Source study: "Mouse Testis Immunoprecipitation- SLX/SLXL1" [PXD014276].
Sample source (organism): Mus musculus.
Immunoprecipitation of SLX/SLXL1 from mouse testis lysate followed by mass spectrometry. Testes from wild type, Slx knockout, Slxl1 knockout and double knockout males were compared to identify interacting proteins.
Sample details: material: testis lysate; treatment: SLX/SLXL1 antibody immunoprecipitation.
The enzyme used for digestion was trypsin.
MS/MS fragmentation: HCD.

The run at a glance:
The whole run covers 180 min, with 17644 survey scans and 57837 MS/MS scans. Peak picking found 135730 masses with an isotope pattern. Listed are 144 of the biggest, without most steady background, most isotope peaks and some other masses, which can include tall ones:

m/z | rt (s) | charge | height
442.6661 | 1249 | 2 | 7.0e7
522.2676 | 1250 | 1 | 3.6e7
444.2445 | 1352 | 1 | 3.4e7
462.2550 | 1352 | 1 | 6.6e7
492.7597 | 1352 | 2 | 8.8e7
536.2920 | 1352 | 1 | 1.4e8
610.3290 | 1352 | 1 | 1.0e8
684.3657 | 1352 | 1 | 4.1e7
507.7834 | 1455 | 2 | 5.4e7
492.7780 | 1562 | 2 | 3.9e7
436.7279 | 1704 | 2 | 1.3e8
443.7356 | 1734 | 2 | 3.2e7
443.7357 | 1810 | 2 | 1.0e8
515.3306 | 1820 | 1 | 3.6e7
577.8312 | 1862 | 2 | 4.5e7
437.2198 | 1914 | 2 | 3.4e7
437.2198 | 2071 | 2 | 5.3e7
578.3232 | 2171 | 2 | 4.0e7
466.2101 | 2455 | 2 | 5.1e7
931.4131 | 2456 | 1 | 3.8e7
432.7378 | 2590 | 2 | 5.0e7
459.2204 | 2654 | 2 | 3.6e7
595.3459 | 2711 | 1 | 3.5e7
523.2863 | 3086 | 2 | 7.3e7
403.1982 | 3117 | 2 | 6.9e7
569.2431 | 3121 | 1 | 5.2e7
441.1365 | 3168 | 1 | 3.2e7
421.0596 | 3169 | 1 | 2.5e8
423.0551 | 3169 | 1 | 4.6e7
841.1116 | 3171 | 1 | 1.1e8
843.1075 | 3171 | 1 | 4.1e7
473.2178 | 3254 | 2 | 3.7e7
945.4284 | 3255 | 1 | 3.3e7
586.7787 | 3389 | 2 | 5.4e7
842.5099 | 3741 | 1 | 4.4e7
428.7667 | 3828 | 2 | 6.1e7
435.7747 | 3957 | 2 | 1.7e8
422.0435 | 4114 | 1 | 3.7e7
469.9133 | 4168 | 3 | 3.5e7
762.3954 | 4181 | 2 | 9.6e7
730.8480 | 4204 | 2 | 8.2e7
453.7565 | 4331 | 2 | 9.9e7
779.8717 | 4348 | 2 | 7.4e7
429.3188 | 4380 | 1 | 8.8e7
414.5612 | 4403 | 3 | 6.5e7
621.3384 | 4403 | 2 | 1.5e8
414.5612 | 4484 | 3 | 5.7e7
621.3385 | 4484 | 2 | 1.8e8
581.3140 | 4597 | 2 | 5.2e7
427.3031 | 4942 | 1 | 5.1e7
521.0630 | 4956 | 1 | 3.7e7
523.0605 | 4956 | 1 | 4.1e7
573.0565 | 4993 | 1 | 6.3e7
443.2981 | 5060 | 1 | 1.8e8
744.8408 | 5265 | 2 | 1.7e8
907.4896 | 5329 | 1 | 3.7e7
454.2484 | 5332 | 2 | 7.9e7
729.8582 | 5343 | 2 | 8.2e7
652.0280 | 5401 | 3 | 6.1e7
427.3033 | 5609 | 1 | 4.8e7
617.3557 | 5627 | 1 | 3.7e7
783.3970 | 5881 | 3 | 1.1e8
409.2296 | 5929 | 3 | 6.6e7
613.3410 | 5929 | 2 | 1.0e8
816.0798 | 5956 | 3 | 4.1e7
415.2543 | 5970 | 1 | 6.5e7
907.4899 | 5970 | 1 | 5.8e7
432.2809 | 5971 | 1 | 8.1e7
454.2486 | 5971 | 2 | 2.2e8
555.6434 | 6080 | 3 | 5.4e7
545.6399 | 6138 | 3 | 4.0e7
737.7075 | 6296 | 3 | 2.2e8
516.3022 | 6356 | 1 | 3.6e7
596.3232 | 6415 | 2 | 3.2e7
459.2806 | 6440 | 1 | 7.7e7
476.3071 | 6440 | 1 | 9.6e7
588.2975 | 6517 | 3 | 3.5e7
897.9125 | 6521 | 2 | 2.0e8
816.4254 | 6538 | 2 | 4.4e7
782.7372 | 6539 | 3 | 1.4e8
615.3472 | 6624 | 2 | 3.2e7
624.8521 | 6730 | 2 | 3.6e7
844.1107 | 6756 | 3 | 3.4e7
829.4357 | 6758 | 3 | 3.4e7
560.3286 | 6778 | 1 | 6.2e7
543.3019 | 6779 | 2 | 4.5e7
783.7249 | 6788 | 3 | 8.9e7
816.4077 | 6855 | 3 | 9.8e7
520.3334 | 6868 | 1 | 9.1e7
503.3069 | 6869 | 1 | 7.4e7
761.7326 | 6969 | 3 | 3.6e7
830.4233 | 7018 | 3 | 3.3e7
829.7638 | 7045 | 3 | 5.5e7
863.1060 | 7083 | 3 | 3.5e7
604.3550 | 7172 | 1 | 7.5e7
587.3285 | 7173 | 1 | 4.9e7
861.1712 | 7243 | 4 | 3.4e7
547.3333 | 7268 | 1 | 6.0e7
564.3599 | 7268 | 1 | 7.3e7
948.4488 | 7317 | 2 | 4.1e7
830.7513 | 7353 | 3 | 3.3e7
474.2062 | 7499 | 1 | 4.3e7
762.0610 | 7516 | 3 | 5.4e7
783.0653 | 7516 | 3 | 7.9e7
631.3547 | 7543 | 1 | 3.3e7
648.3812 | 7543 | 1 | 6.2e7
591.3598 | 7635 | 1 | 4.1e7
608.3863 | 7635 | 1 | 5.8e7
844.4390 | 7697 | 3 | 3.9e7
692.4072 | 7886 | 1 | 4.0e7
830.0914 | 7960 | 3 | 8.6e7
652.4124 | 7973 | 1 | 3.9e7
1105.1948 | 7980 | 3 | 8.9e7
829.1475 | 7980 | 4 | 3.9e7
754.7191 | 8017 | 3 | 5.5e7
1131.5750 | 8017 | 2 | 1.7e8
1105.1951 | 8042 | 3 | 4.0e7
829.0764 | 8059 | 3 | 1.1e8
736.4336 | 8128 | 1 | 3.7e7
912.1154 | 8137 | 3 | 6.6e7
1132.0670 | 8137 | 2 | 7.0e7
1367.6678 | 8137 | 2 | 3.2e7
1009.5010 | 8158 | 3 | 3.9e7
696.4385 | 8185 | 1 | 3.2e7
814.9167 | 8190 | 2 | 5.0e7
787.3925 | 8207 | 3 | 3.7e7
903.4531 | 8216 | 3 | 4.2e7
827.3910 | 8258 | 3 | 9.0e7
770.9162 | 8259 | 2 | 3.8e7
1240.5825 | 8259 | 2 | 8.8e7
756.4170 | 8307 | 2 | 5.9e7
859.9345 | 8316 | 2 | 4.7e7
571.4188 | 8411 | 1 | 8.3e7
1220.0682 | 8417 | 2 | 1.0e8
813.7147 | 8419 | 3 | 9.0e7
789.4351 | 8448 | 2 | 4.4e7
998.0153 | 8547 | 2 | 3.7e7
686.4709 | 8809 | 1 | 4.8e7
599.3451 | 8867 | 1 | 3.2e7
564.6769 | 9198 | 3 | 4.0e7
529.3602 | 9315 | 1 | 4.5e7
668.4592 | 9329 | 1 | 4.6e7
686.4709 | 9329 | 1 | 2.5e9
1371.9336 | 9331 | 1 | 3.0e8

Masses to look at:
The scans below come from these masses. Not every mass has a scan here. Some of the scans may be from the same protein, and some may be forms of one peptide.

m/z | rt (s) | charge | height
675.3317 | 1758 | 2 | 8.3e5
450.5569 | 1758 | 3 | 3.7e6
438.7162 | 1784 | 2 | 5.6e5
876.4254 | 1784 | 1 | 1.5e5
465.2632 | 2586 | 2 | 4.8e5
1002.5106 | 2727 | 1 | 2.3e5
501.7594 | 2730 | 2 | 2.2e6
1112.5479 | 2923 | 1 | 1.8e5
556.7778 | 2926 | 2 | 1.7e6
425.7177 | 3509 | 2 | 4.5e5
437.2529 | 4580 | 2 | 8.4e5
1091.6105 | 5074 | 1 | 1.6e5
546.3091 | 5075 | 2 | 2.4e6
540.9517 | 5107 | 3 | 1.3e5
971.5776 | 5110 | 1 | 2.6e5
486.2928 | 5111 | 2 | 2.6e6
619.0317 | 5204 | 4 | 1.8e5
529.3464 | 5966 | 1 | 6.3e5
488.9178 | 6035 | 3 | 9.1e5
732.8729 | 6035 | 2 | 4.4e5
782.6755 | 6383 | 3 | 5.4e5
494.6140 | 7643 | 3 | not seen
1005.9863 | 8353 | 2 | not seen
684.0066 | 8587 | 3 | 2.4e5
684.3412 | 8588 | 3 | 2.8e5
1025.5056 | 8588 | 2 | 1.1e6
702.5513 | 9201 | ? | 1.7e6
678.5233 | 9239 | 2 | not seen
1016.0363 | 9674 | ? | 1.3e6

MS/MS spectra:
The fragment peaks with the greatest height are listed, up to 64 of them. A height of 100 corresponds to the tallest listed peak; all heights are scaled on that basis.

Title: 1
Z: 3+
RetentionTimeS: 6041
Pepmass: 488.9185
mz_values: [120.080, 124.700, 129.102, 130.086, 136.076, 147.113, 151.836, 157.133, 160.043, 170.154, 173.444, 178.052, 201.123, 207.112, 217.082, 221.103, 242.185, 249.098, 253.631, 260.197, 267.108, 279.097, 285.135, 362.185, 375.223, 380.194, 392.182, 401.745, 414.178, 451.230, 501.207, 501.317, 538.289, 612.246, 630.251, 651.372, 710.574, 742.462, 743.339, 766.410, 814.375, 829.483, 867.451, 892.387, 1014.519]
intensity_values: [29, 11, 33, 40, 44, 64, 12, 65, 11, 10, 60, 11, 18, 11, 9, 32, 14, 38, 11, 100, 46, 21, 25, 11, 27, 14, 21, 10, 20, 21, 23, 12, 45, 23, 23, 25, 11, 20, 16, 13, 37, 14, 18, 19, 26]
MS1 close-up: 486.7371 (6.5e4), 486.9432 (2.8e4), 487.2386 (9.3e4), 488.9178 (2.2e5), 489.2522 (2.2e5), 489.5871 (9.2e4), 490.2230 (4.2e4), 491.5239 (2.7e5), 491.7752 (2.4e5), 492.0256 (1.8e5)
Ion assignments: 147.113 is y1+ +K | 260.197 is y2+ +I | 375.223 is y3+ +D | 538.289 is y4+ +Y | 651.372 is y5+ +L | 766.410 is y6+ +D | 867.451 is y7+ +T | 1014.519 is y8+ +F | 451.230 is b4+ | 814.375 is b7+ +FTD | 129.102 is y1-H2O+ | 130.086 is y1-NH3+ | 242.185 is y2-H2O+ | 157.133 is a2+ | 217.082 is internal TD | 249.098 is internal EH-H2O | 267.108 is internal EH | 279.097 is internal YD | 285.135 is internal HF | 362.185 is internal LEH-H2O | 380.194 is internal LEH | 392.182 is internal DLY | 414.178 is internal EHF | 501.207 is internal HFTD | 120.080 is F immonium | 136.076 is Y immonium
Proposed peptides:
  ALEHFTDLYDIK 99%
Source protein: Clathrin heavy chain 1 (Cltc, Q68FD5)

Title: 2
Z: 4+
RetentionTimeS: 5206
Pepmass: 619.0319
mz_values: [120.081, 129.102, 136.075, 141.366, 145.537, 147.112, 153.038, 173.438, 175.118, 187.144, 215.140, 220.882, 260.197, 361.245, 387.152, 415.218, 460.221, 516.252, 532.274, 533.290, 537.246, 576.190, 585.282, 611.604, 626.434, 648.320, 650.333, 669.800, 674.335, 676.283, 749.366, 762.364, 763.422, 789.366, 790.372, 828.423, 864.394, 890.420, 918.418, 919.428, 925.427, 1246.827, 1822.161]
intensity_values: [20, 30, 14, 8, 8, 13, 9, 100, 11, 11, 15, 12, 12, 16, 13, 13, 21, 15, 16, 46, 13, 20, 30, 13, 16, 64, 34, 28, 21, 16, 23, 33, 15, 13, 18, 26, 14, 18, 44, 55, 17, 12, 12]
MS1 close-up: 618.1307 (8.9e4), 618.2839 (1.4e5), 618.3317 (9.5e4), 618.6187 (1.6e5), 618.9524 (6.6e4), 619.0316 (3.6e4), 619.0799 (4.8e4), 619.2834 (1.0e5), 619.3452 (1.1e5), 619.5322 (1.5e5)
Ion assignments: 147.112 is y1+ +K | 260.197 is y2+ +L | 361.245 is y3+ +T | 533.290 is y5+ +GD | 648.320 is y6+ +D | 749.366 is y7+ +T | 864.394 is y8+ +D | 537.246 is b4+ | 650.333 is b5+ +L | 763.422 is b6+ +L | 669.800 is b10++ | 129.102 is y1-H2O+ | 387.152 is internal DPSS | 576.190 is internal C[+57.0215]YHD | 120.081 is F immonium | 136.075 is Y immonium
Proposed peptides:
  KC[+57.0215]FTLLC[+57.0215]YHDPSSDTDGDTLK 99%
Source protein: HAUS augmin-like complex subunit 4 (Haus4, Q8BFT2)

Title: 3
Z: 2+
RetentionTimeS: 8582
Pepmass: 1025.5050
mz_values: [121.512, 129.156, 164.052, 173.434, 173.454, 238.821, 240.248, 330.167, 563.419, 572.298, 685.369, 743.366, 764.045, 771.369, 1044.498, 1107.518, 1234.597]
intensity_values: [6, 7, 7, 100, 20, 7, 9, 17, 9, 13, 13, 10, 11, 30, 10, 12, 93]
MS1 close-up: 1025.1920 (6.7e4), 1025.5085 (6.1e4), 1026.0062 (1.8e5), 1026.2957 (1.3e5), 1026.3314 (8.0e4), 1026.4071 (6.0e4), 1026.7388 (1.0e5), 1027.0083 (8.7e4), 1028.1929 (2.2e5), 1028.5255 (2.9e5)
Ion assignments: 1234.597 is y10+ | 330.167 is b3+ +TDL | 572.298 is b5+ +LE | 685.369 is b6+ +L
Proposed peptides:
  TDLLELMPPSQDFVWMK 90%
Source protein: HAUS augmin-like complex subunit 4 (Haus4, Q8BFT2)

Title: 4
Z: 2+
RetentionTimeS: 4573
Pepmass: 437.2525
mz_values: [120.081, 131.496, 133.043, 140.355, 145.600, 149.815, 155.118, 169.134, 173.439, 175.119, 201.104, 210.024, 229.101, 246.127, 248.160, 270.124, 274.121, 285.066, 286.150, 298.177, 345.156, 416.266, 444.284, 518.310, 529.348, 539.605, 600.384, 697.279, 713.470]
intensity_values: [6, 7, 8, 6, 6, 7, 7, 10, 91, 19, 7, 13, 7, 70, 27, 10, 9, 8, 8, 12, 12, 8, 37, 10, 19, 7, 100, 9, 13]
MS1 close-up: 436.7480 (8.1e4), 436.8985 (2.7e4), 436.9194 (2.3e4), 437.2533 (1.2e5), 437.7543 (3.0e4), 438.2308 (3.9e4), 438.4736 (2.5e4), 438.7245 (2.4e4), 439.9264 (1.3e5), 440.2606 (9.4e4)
Ion assignments: 175.119 is y1+ +R | 416.266 is y3+ +LQ | 529.348 is y4+ +L | 600.384 is y5+ +A | 713.470 is y6+ +L | 274.121 is b2+ +C[+57.0215]L | 345.156 is b3+ +A | 286.150 is y2-NH3+ | 133.043 is a1+ | 246.127 is a2+
Proposed peptides:
  C[+57.0215]LALLQR 99%
Source protein: HAUS augmin-like complex subunit 4 (Haus4, Q8BFT2)

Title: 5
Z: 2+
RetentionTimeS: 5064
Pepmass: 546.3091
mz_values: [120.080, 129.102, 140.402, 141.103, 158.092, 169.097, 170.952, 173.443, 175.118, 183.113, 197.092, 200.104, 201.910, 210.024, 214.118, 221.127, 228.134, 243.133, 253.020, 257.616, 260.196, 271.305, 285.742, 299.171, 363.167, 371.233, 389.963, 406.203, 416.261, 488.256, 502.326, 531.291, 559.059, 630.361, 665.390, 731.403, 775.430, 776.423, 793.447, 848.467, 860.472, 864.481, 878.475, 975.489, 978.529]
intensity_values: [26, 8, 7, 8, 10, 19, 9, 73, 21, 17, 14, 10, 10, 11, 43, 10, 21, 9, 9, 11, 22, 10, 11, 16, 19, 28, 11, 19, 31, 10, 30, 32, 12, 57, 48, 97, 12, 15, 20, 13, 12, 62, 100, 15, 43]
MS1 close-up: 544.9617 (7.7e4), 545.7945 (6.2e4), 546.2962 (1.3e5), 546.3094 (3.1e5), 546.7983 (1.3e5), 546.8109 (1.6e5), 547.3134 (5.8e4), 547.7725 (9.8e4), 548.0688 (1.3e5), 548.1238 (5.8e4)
Ion assignments: 260.196 is y2+ +LK | 502.326 is y4+ +LE | 665.390 is y5+ +Y | 793.447 is y6+ +Q | 864.481 is y7+ +A | 978.529 is y8+ +N | 228.134 is b2+ +IN | 299.171 is b3+ +A | 129.102 is y1-H2O+ | 371.233 is y3-H2O+ | 775.430 is y6-H2O+ | 776.423 is y6-NH3+ | 363.167 is internal AQY
Proposed peptides:
  INAQYLELK 99%
Source protein: HAUS augmin-like complex subunit 4 (Haus4, Q8BFT2)
Likely also present: VNFTVDQIR, charge 2, m/z 546.30; its peaks: 175.118 is y1+ | 214.118 is b2+ | 416.261 is y3+ | 531.291 is y4+ | 630.361 is y5+ | 731.403 is y6+ | 878.475 is y7+

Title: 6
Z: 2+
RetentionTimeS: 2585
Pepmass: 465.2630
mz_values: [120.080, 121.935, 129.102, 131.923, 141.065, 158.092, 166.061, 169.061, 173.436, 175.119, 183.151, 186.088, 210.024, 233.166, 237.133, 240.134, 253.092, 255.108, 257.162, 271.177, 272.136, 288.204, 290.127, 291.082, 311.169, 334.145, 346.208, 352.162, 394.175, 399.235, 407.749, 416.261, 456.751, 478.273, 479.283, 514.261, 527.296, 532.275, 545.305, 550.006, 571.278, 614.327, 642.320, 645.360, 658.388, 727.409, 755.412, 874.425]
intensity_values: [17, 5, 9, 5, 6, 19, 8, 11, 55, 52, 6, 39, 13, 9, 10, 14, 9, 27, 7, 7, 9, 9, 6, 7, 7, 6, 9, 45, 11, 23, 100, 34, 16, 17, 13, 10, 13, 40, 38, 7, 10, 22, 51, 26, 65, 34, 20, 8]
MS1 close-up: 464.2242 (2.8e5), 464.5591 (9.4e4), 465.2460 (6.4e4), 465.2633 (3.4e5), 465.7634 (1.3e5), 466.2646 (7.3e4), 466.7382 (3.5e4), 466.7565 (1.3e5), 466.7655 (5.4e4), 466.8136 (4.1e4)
Ion assignments: 175.119 is y1+ +R | 288.204 is y2+ +I | 416.261 is y4+ +GA | 545.305 is y5+ +E | 658.388 is y6+ +L | 407.749 is y7++ +R | 272.136 is b2+ +DR | 514.261 is b4+ +LE | 571.278 is b5+ +G | 642.320 is b6+ +A | 755.412 is b7+ +I | 158.092 is y1-NH3+ | 271.177 is y2-NH3+ | 399.235 is y4-NH3+ | 527.296 is y5-H2O+ | 255.108 is b2-NH3+ | 614.327 is a6+ | 727.409 is a7+ | 456.751 is prec-NH3++
Proposed peptides:
  DRLEGAIR 99%
Source protein: HAUS augmin-like complex subunit 4 (Haus4, Q8BFT2)

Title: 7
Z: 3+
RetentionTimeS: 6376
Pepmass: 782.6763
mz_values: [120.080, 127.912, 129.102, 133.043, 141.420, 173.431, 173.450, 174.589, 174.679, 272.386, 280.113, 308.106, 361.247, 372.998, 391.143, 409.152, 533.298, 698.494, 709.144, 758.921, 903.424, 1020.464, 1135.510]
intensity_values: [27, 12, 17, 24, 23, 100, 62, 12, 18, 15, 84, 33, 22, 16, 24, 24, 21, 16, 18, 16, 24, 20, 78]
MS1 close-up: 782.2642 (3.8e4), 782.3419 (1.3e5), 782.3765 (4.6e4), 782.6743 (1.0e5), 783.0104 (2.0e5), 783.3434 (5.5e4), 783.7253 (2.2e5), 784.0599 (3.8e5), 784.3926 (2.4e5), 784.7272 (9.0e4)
Ion assignments: 361.247 is y3+ +TLK | 533.298 is y5+ +GD | 1135.510 is y11+ | 308.106 is b2+ +C[+57.0215]F | 409.152 is b3+ +T | 129.102 is y1-H2O+ | 1020.464 is y10-H2O+ | 391.143 is b3-H2O+ | 133.043 is a1+ | 280.113 is a2+ | 120.080 is F immonium
Proposed peptides:
  C[+57.0215]FTLLC[+57.0215]YHDPSSDTDGDTLK isolated at M+1 90%
Source protein: HAUS augmin-like complex subunit 4 (Haus4, Q8BFT2)

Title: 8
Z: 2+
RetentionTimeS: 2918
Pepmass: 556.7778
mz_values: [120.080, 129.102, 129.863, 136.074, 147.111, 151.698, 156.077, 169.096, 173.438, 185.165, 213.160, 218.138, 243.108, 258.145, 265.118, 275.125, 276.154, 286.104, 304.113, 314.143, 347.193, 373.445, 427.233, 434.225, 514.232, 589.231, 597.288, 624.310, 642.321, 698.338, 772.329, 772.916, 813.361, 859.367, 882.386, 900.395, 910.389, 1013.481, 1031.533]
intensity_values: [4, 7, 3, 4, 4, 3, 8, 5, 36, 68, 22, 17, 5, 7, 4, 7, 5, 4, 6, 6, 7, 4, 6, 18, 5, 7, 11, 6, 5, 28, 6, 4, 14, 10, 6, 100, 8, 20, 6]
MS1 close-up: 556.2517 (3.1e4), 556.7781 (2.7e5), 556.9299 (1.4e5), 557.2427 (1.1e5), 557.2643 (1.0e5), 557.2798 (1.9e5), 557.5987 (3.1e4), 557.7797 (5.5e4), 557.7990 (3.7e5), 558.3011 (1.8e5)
Ion assignments: 147.111 is y1+ +K | 276.154 is y2+ +E | 347.193 is y3+ +A | 434.225 is y4+ +S | 597.288 is y5+ +Y | 698.338 is y6+ +T | 813.361 is y7+ +D | 900.395 is y8+ +S | 1013.481 is y9+ +L | 213.160 is b2+ +VL | 129.102 is y1-H2O+ | 258.145 is y2-H2O+ | 882.386 is y8-H2O+ | 185.165 is a2+ | 265.118 is internal TY | 286.104 is internal SDT-H2O | 304.113 is internal SDT | 136.074 is Y immonium
Proposed peptides:
  VLSDTYSAEK 99%
Source protein: HAUS augmin-like complex subunit 4 (Haus4, Q8BFT2)

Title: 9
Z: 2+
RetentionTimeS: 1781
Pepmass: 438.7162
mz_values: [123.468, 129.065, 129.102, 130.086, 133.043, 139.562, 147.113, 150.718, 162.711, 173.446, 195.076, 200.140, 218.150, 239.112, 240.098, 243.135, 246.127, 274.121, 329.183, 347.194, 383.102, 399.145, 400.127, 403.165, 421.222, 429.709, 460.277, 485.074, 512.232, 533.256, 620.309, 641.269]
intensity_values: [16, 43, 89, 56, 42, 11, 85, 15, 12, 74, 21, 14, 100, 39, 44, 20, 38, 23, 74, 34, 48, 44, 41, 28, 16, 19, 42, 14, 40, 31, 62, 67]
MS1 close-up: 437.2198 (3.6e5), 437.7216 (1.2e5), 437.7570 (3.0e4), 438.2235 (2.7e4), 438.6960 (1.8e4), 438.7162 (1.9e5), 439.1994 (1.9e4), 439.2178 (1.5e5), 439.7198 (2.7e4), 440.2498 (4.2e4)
Ion assignments: 147.113 is y1+ +K | 218.150 is y2+ +A | 347.194 is y3+ +E | 460.277 is y4+ +L | 620.309 is y5+ +C[+57.0215] | 129.102 is y1-H2O+ | 130.086 is y1-NH3+ | 200.140 is y2-H2O+ | 329.183 is y3-H2O+ | 239.112 is b2-H2O+ | 240.098 is b2-NH3+ | 399.145 is b3-H2O+ | 400.127 is b3-NH3+ | 512.232 is b4-H2O+ | 641.269 is b5-H2O+ | 429.709 is prec-H2O++ | 243.135 is internal LE | 246.127 is internal C[+57.0215]L-CO | 274.121 is internal C[+57.0215]L | 403.165 is internal C[+57.0215]LE | 133.043 is C(cam) immonium
Proposed peptides:
  QQC[+57.0215]LEAK 99%
Source protein: HAUS augmin-like complex subunit 4 (Haus4, Q8BFT2)

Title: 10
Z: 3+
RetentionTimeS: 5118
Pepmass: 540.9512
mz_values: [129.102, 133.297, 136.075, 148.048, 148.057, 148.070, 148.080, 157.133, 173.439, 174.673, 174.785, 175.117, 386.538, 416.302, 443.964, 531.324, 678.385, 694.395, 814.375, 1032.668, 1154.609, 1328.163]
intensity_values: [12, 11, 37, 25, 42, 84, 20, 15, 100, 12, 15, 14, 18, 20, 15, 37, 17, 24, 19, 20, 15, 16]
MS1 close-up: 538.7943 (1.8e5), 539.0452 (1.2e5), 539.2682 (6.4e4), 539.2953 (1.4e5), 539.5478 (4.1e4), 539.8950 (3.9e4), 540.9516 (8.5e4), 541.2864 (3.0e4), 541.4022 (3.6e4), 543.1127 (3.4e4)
Relative to scan 1, the neutral mass is about 156.10 Da heavier. Shared peaks include that scan's b7+. Moved by the same mass: that scan's y2+ to 416.302 (y3+ here), y3+ to 531.324 (y4+ here), y4+ to 694.395 (y5+ here).
Ion assignments: 175.117 is y1+ +R | 416.302 is y3+ +IK | 531.324 is y4+ +D | 694.395 is y5+ +Y | 814.375 is b7+ | 157.133 is a2+ | 136.075 is Y immonium
Proposed peptides:
  ALEHFTDLYDIKR 90%
Source protein: Clathrin heavy chain 1 (Cltc, Q68FD5)

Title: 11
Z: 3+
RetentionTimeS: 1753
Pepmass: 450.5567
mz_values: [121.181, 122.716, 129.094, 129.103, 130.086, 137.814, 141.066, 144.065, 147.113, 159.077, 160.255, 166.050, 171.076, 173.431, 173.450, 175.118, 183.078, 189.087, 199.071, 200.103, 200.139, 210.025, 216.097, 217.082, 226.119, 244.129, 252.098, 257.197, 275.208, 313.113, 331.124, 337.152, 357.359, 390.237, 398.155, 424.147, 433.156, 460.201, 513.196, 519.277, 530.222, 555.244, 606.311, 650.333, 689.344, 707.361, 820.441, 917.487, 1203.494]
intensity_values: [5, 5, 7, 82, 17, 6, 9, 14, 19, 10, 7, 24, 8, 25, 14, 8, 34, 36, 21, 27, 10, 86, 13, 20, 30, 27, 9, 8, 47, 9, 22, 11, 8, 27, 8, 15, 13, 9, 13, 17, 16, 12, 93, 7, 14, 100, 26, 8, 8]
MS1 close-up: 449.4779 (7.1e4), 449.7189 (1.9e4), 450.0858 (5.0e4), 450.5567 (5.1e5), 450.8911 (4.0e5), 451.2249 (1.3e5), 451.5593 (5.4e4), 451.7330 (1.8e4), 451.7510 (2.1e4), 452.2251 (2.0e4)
Ion assignments: 147.113 is y1+ +K | 275.208 is y2+ +K | 390.237 is y3+ +D | 519.277 is y4+ +E | 606.311 is y5+ +S | 707.361 is y6+ +T | 820.441 is y7+ +L | 200.103 is b2+ +AQ | 530.222 is b5+ +DTN | 129.103 is y1-H2O+ | 130.086 is y1-NH3+ | 257.197 is y2-H2O+ | 689.344 is y6-H2O+ | 183.078 is b2-NH3+ | 513.196 is b5-NH3+ | 171.076 is internal TS-H2O | 189.087 is internal TS | 199.071 is internal DT-H2O | 216.097 is internal TN | 217.082 is internal DT | 244.129 is internal DK | 313.113 is internal DTN-H2O | 331.124 is internal DTN | 433.156 is internal TSED | 460.201 is internal SEDK
Proposed peptides:
  AQDTNLTSEDKK 99%
Source protein: HAUS augmin-like complex subunit 4 (Haus4, Q8BFT2)

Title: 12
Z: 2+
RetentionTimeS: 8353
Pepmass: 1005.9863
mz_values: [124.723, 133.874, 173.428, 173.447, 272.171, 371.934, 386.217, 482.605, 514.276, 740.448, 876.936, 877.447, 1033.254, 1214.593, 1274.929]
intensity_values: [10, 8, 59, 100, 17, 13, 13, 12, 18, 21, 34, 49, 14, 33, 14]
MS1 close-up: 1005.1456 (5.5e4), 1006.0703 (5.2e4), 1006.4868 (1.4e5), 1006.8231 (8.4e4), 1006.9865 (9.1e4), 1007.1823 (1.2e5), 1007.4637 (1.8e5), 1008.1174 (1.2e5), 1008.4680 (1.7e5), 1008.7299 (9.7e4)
Ion assignments: 272.171 is y2+ +PR | 386.217 is y3+ +N | 514.276 is y4+ +Q | 740.448 is y6+ +LI | 1214.593 is y10+ | 876.936 is y15++
Proposed peptides:
  [-17.0265]-QFPPC[+57.0215]ALTEEDLIQNPR 90%
Source protein: HAUS augmin-like complex subunit 4 (Haus4, Q8BFT2)

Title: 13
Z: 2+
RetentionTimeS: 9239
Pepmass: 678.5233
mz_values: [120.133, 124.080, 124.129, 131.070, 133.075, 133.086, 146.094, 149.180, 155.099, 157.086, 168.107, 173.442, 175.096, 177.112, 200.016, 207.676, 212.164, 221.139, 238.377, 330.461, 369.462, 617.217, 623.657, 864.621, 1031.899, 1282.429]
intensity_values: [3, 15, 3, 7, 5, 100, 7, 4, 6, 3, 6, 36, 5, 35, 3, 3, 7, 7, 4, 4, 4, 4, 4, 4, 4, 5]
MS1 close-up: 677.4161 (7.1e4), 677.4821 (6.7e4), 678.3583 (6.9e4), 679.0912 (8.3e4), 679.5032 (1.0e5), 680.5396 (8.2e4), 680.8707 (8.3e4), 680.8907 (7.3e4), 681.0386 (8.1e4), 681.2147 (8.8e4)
Ion assignments: -
Proposed peptides: no confident match

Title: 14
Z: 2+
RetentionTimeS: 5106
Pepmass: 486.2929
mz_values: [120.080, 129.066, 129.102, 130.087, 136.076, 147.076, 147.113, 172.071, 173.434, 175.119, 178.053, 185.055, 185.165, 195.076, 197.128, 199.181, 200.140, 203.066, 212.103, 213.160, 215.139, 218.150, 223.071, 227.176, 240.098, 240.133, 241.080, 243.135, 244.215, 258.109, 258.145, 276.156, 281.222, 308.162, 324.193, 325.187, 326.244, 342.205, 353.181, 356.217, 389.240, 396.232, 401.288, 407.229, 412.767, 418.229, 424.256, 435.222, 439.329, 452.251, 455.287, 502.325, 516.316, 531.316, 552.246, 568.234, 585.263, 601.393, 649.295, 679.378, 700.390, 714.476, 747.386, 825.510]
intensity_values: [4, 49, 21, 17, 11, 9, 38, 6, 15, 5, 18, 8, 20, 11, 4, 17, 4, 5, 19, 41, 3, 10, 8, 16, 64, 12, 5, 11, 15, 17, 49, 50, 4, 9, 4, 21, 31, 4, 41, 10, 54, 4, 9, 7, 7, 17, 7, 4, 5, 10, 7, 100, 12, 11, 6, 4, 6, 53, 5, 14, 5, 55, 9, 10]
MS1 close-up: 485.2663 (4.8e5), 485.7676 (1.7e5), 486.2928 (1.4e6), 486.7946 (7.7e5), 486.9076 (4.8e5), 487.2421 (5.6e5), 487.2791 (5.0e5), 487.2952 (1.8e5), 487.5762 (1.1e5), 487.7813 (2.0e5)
Ion assignments: 147.113 is y1+ +K | 276.156 is y2+ +E | 389.240 is y3+ +L | 502.325 is y4+ +L | 601.393 is y5+ +V | 714.476 is y6+ +L | 258.109 is b2+ +EQ | 129.102 is y1-H2O+ | 130.087 is y1-NH3+ | 258.145 is y2-H2O+ | 825.510 is y7-NH3+ | 412.767 is y7-H2O++ | 240.098 is b2-H2O+ | 241.080 is b2-NH3+ | 353.181 is b3-H2O+ | 452.251 is b4-H2O+ | 185.165 is internal LV-CO | 199.181 is internal LL-CO | 213.160 is internal LV | 215.139 is internal LE-CO | 227.176 is internal LL | 243.135 is internal LE | 326.244 is internal LVL | 356.217 is internal LLE | 439.329 is internal LVLL | 455.287 is internal VLLE
Proposed peptides:
  EQLVLLEK 99%
Source protein: HAUS augmin-like complex subunit 4 (Haus4, Q8BFT2) (or a close relative)

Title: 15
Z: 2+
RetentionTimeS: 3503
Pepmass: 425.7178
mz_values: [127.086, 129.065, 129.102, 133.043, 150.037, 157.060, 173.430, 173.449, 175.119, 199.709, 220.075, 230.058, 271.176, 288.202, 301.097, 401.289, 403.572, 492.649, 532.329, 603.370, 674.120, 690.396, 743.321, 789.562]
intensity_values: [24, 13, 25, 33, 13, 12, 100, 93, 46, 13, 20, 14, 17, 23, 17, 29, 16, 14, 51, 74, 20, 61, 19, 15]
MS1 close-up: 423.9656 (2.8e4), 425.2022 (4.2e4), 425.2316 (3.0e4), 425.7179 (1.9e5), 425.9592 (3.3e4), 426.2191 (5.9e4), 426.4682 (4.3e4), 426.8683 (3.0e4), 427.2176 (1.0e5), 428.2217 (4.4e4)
Ion assignments: 175.119 is y1+ +R | 288.202 is y2+ +L | 401.289 is y3+ +I | 532.329 is y4+ +M | 603.370 is y5+ +A | 690.396 is y6+ +S | 271.176 is y2-NH3+ | 230.058 is b2-H2O+ | 301.097 is b3-H2O+ | 133.043 is a1+ | 220.075 is a2+
Proposed peptides:
  C[+57.0215]SAMILR 99%
Source protein: HAUS augmin-like complex subunit 4 (Haus4, Q8BFT2)

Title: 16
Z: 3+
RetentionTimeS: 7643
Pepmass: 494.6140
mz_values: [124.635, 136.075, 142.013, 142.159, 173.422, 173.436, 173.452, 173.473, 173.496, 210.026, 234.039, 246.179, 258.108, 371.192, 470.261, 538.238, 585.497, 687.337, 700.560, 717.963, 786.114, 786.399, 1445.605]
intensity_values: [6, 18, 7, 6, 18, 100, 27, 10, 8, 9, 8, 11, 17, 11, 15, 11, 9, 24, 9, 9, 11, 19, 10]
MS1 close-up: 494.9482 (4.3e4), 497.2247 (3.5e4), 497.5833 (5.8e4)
Ion assignments: 246.179 is y2+ +VK | 687.337 is y5+ +DYY | 786.399 is y6+ +V | 470.261 is b4+ | 371.192 is internal IQE | 136.075 is Y immonium
Proposed peptides:
  VIQELLVDYYVK 90%
Source protein: HAUS augmin-like complex subunit 4 (Haus4, Q8BFT2)

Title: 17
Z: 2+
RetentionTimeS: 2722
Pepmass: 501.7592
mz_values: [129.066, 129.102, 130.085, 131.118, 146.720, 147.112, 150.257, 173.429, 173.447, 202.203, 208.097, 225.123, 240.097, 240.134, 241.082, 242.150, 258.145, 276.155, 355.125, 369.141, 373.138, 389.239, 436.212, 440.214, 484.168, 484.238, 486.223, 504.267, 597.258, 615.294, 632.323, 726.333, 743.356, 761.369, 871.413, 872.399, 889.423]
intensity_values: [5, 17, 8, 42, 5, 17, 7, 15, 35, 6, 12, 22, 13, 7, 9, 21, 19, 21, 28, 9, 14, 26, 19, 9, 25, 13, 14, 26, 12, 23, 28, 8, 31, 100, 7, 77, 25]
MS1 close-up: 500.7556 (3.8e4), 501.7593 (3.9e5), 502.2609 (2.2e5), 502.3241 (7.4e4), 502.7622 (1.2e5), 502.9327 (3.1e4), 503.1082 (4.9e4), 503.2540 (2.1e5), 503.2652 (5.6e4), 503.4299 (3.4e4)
Ion assignments: 147.112 is y1+ +K | 276.155 is y2+ +E | 389.239 is y3+ +L | 504.267 is y4+ +D | 632.323 is y5+ +Q | 761.369 is y6+ +E | 889.423 is y7+ +Q | 242.150 is b2+ +LQ | 129.102 is y1-H2O+ | 130.085 is y1-NH3+ | 258.145 is y2-H2O+ | 615.294 is y5-NH3+ | 743.356 is y6-H2O+ | 871.413 is y7-H2O+ | 872.399 is y7-NH3+ | 436.212 is y7-H2O++ | 225.123 is b2-NH3+ | 597.258 is b5-NH3+ | 355.125 is internal EQD-H2O | 373.138 is internal EQD
Proposed peptides:
  LQEQDLEK 99%
Source protein: HAUS augmin-like complex subunit 4 (Haus4, Q8BFT2) (or a close relative)

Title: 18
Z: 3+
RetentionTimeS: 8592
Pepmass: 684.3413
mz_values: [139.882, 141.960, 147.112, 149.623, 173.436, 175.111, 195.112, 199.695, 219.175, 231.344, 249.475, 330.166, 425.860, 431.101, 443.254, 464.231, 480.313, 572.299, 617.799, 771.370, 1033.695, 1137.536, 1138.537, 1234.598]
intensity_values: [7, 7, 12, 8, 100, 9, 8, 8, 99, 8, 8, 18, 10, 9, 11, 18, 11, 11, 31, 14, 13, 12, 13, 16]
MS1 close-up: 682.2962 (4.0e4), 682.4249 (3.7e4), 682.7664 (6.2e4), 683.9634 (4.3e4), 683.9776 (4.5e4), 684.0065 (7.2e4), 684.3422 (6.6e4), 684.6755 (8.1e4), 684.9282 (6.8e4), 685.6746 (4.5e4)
Ion assignments: 147.112 is y1+ +K | 464.231 is y3+ +WM | 1137.536 is y9+ | 1234.598 is y10+ +P | 617.799 is y10++ | 330.166 is b3+ +TDL | 443.254 is b4+ +L | 572.299 is b5+ +E | 1138.537 is y9+ 13C
Proposed peptides:
  TDLLELMPPSQDFVWMK isolated at M+1 90%
Source protein: HAUS augmin-like complex subunit 4 (Haus4, Q8BFT2)

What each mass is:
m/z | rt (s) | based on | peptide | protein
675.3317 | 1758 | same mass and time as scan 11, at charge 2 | AQDTNLTSEDKK | Haus4
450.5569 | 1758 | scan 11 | AQDTNLTSEDKK | Haus4
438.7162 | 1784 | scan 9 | QQC[+57.0215]LEAK | Haus4
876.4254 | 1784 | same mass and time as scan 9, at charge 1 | QQC[+57.0215]LEAK | Haus4
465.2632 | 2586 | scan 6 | DRLEGAIR | Haus4
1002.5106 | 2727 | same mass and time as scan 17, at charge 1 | LQEQDLEK | Haus4 (or a close relative)
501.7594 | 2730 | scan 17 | LQEQDLEK | Haus4 (or a close relative)
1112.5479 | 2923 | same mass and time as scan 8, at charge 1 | VLSDTYSAEK | Haus4
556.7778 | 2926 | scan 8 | VLSDTYSAEK | Haus4
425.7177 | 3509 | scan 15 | C[+57.0215]SAMILR | Haus4
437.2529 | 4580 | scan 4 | C[+57.0215]LALLQR | Haus4
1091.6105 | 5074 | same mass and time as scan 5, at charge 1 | INAQYLELK | Haus4
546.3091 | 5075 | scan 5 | INAQYLELK | Haus4
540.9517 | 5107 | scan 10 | ALEHFTDLYDIKR | Cltc
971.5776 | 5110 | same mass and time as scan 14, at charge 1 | EQLVLLEK | Haus4 (or a close relative)
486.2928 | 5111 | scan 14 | EQLVLLEK | Haus4 (or a close relative)
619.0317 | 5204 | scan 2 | KC[+57.0215]FTLLC[+57.0215]YHDPSSDTDGDTLK | Haus4
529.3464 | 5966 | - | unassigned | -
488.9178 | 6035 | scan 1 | ALEHFTDLYDIK | Cltc
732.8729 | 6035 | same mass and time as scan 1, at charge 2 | ALEHFTDLYDIK | Cltc
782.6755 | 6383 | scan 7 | C[+57.0215]FTLLC[+57.0215]YHDPSSDTDGDTLK isolated at M+1 | Haus4
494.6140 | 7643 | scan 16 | VIQELLVDYYVK | Haus4
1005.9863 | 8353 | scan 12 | [-17.0265]-QFPPC[+57.0215]ALTEEDLIQNPR | Haus4
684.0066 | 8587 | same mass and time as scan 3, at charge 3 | TDLLELMPPSQDFVWMK | Haus4
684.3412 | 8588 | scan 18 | TDLLELMPPSQDFVWMK isolated at M+1 | Haus4
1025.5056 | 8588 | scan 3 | TDLLELMPPSQDFVWMK | Haus4
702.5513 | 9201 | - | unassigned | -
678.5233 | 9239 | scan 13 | unassigned | -
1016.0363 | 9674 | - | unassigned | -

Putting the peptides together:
- Scans 1 and 10: 2 peptides of Clathrin heavy chain 1 (Cltc, Q68FD5). These scans cover residues 626-638 of its 1675 residues.
- Scans 2, 3, 4, 5, 6, 7, 8, 9, 11, 12, 14, 15, 16, 17 and 18: 14 peptides of HAUS augmin-like complex subunit 4 (Haus4, Q8BFT2). These scans cover residues 23-39, 87-110, 145-161, 175-195, 211-217, 222-229, 241-247, 263-278, 286-295 and 304-319 of its 363 residues. 2 of the peptides could also come from a close relative.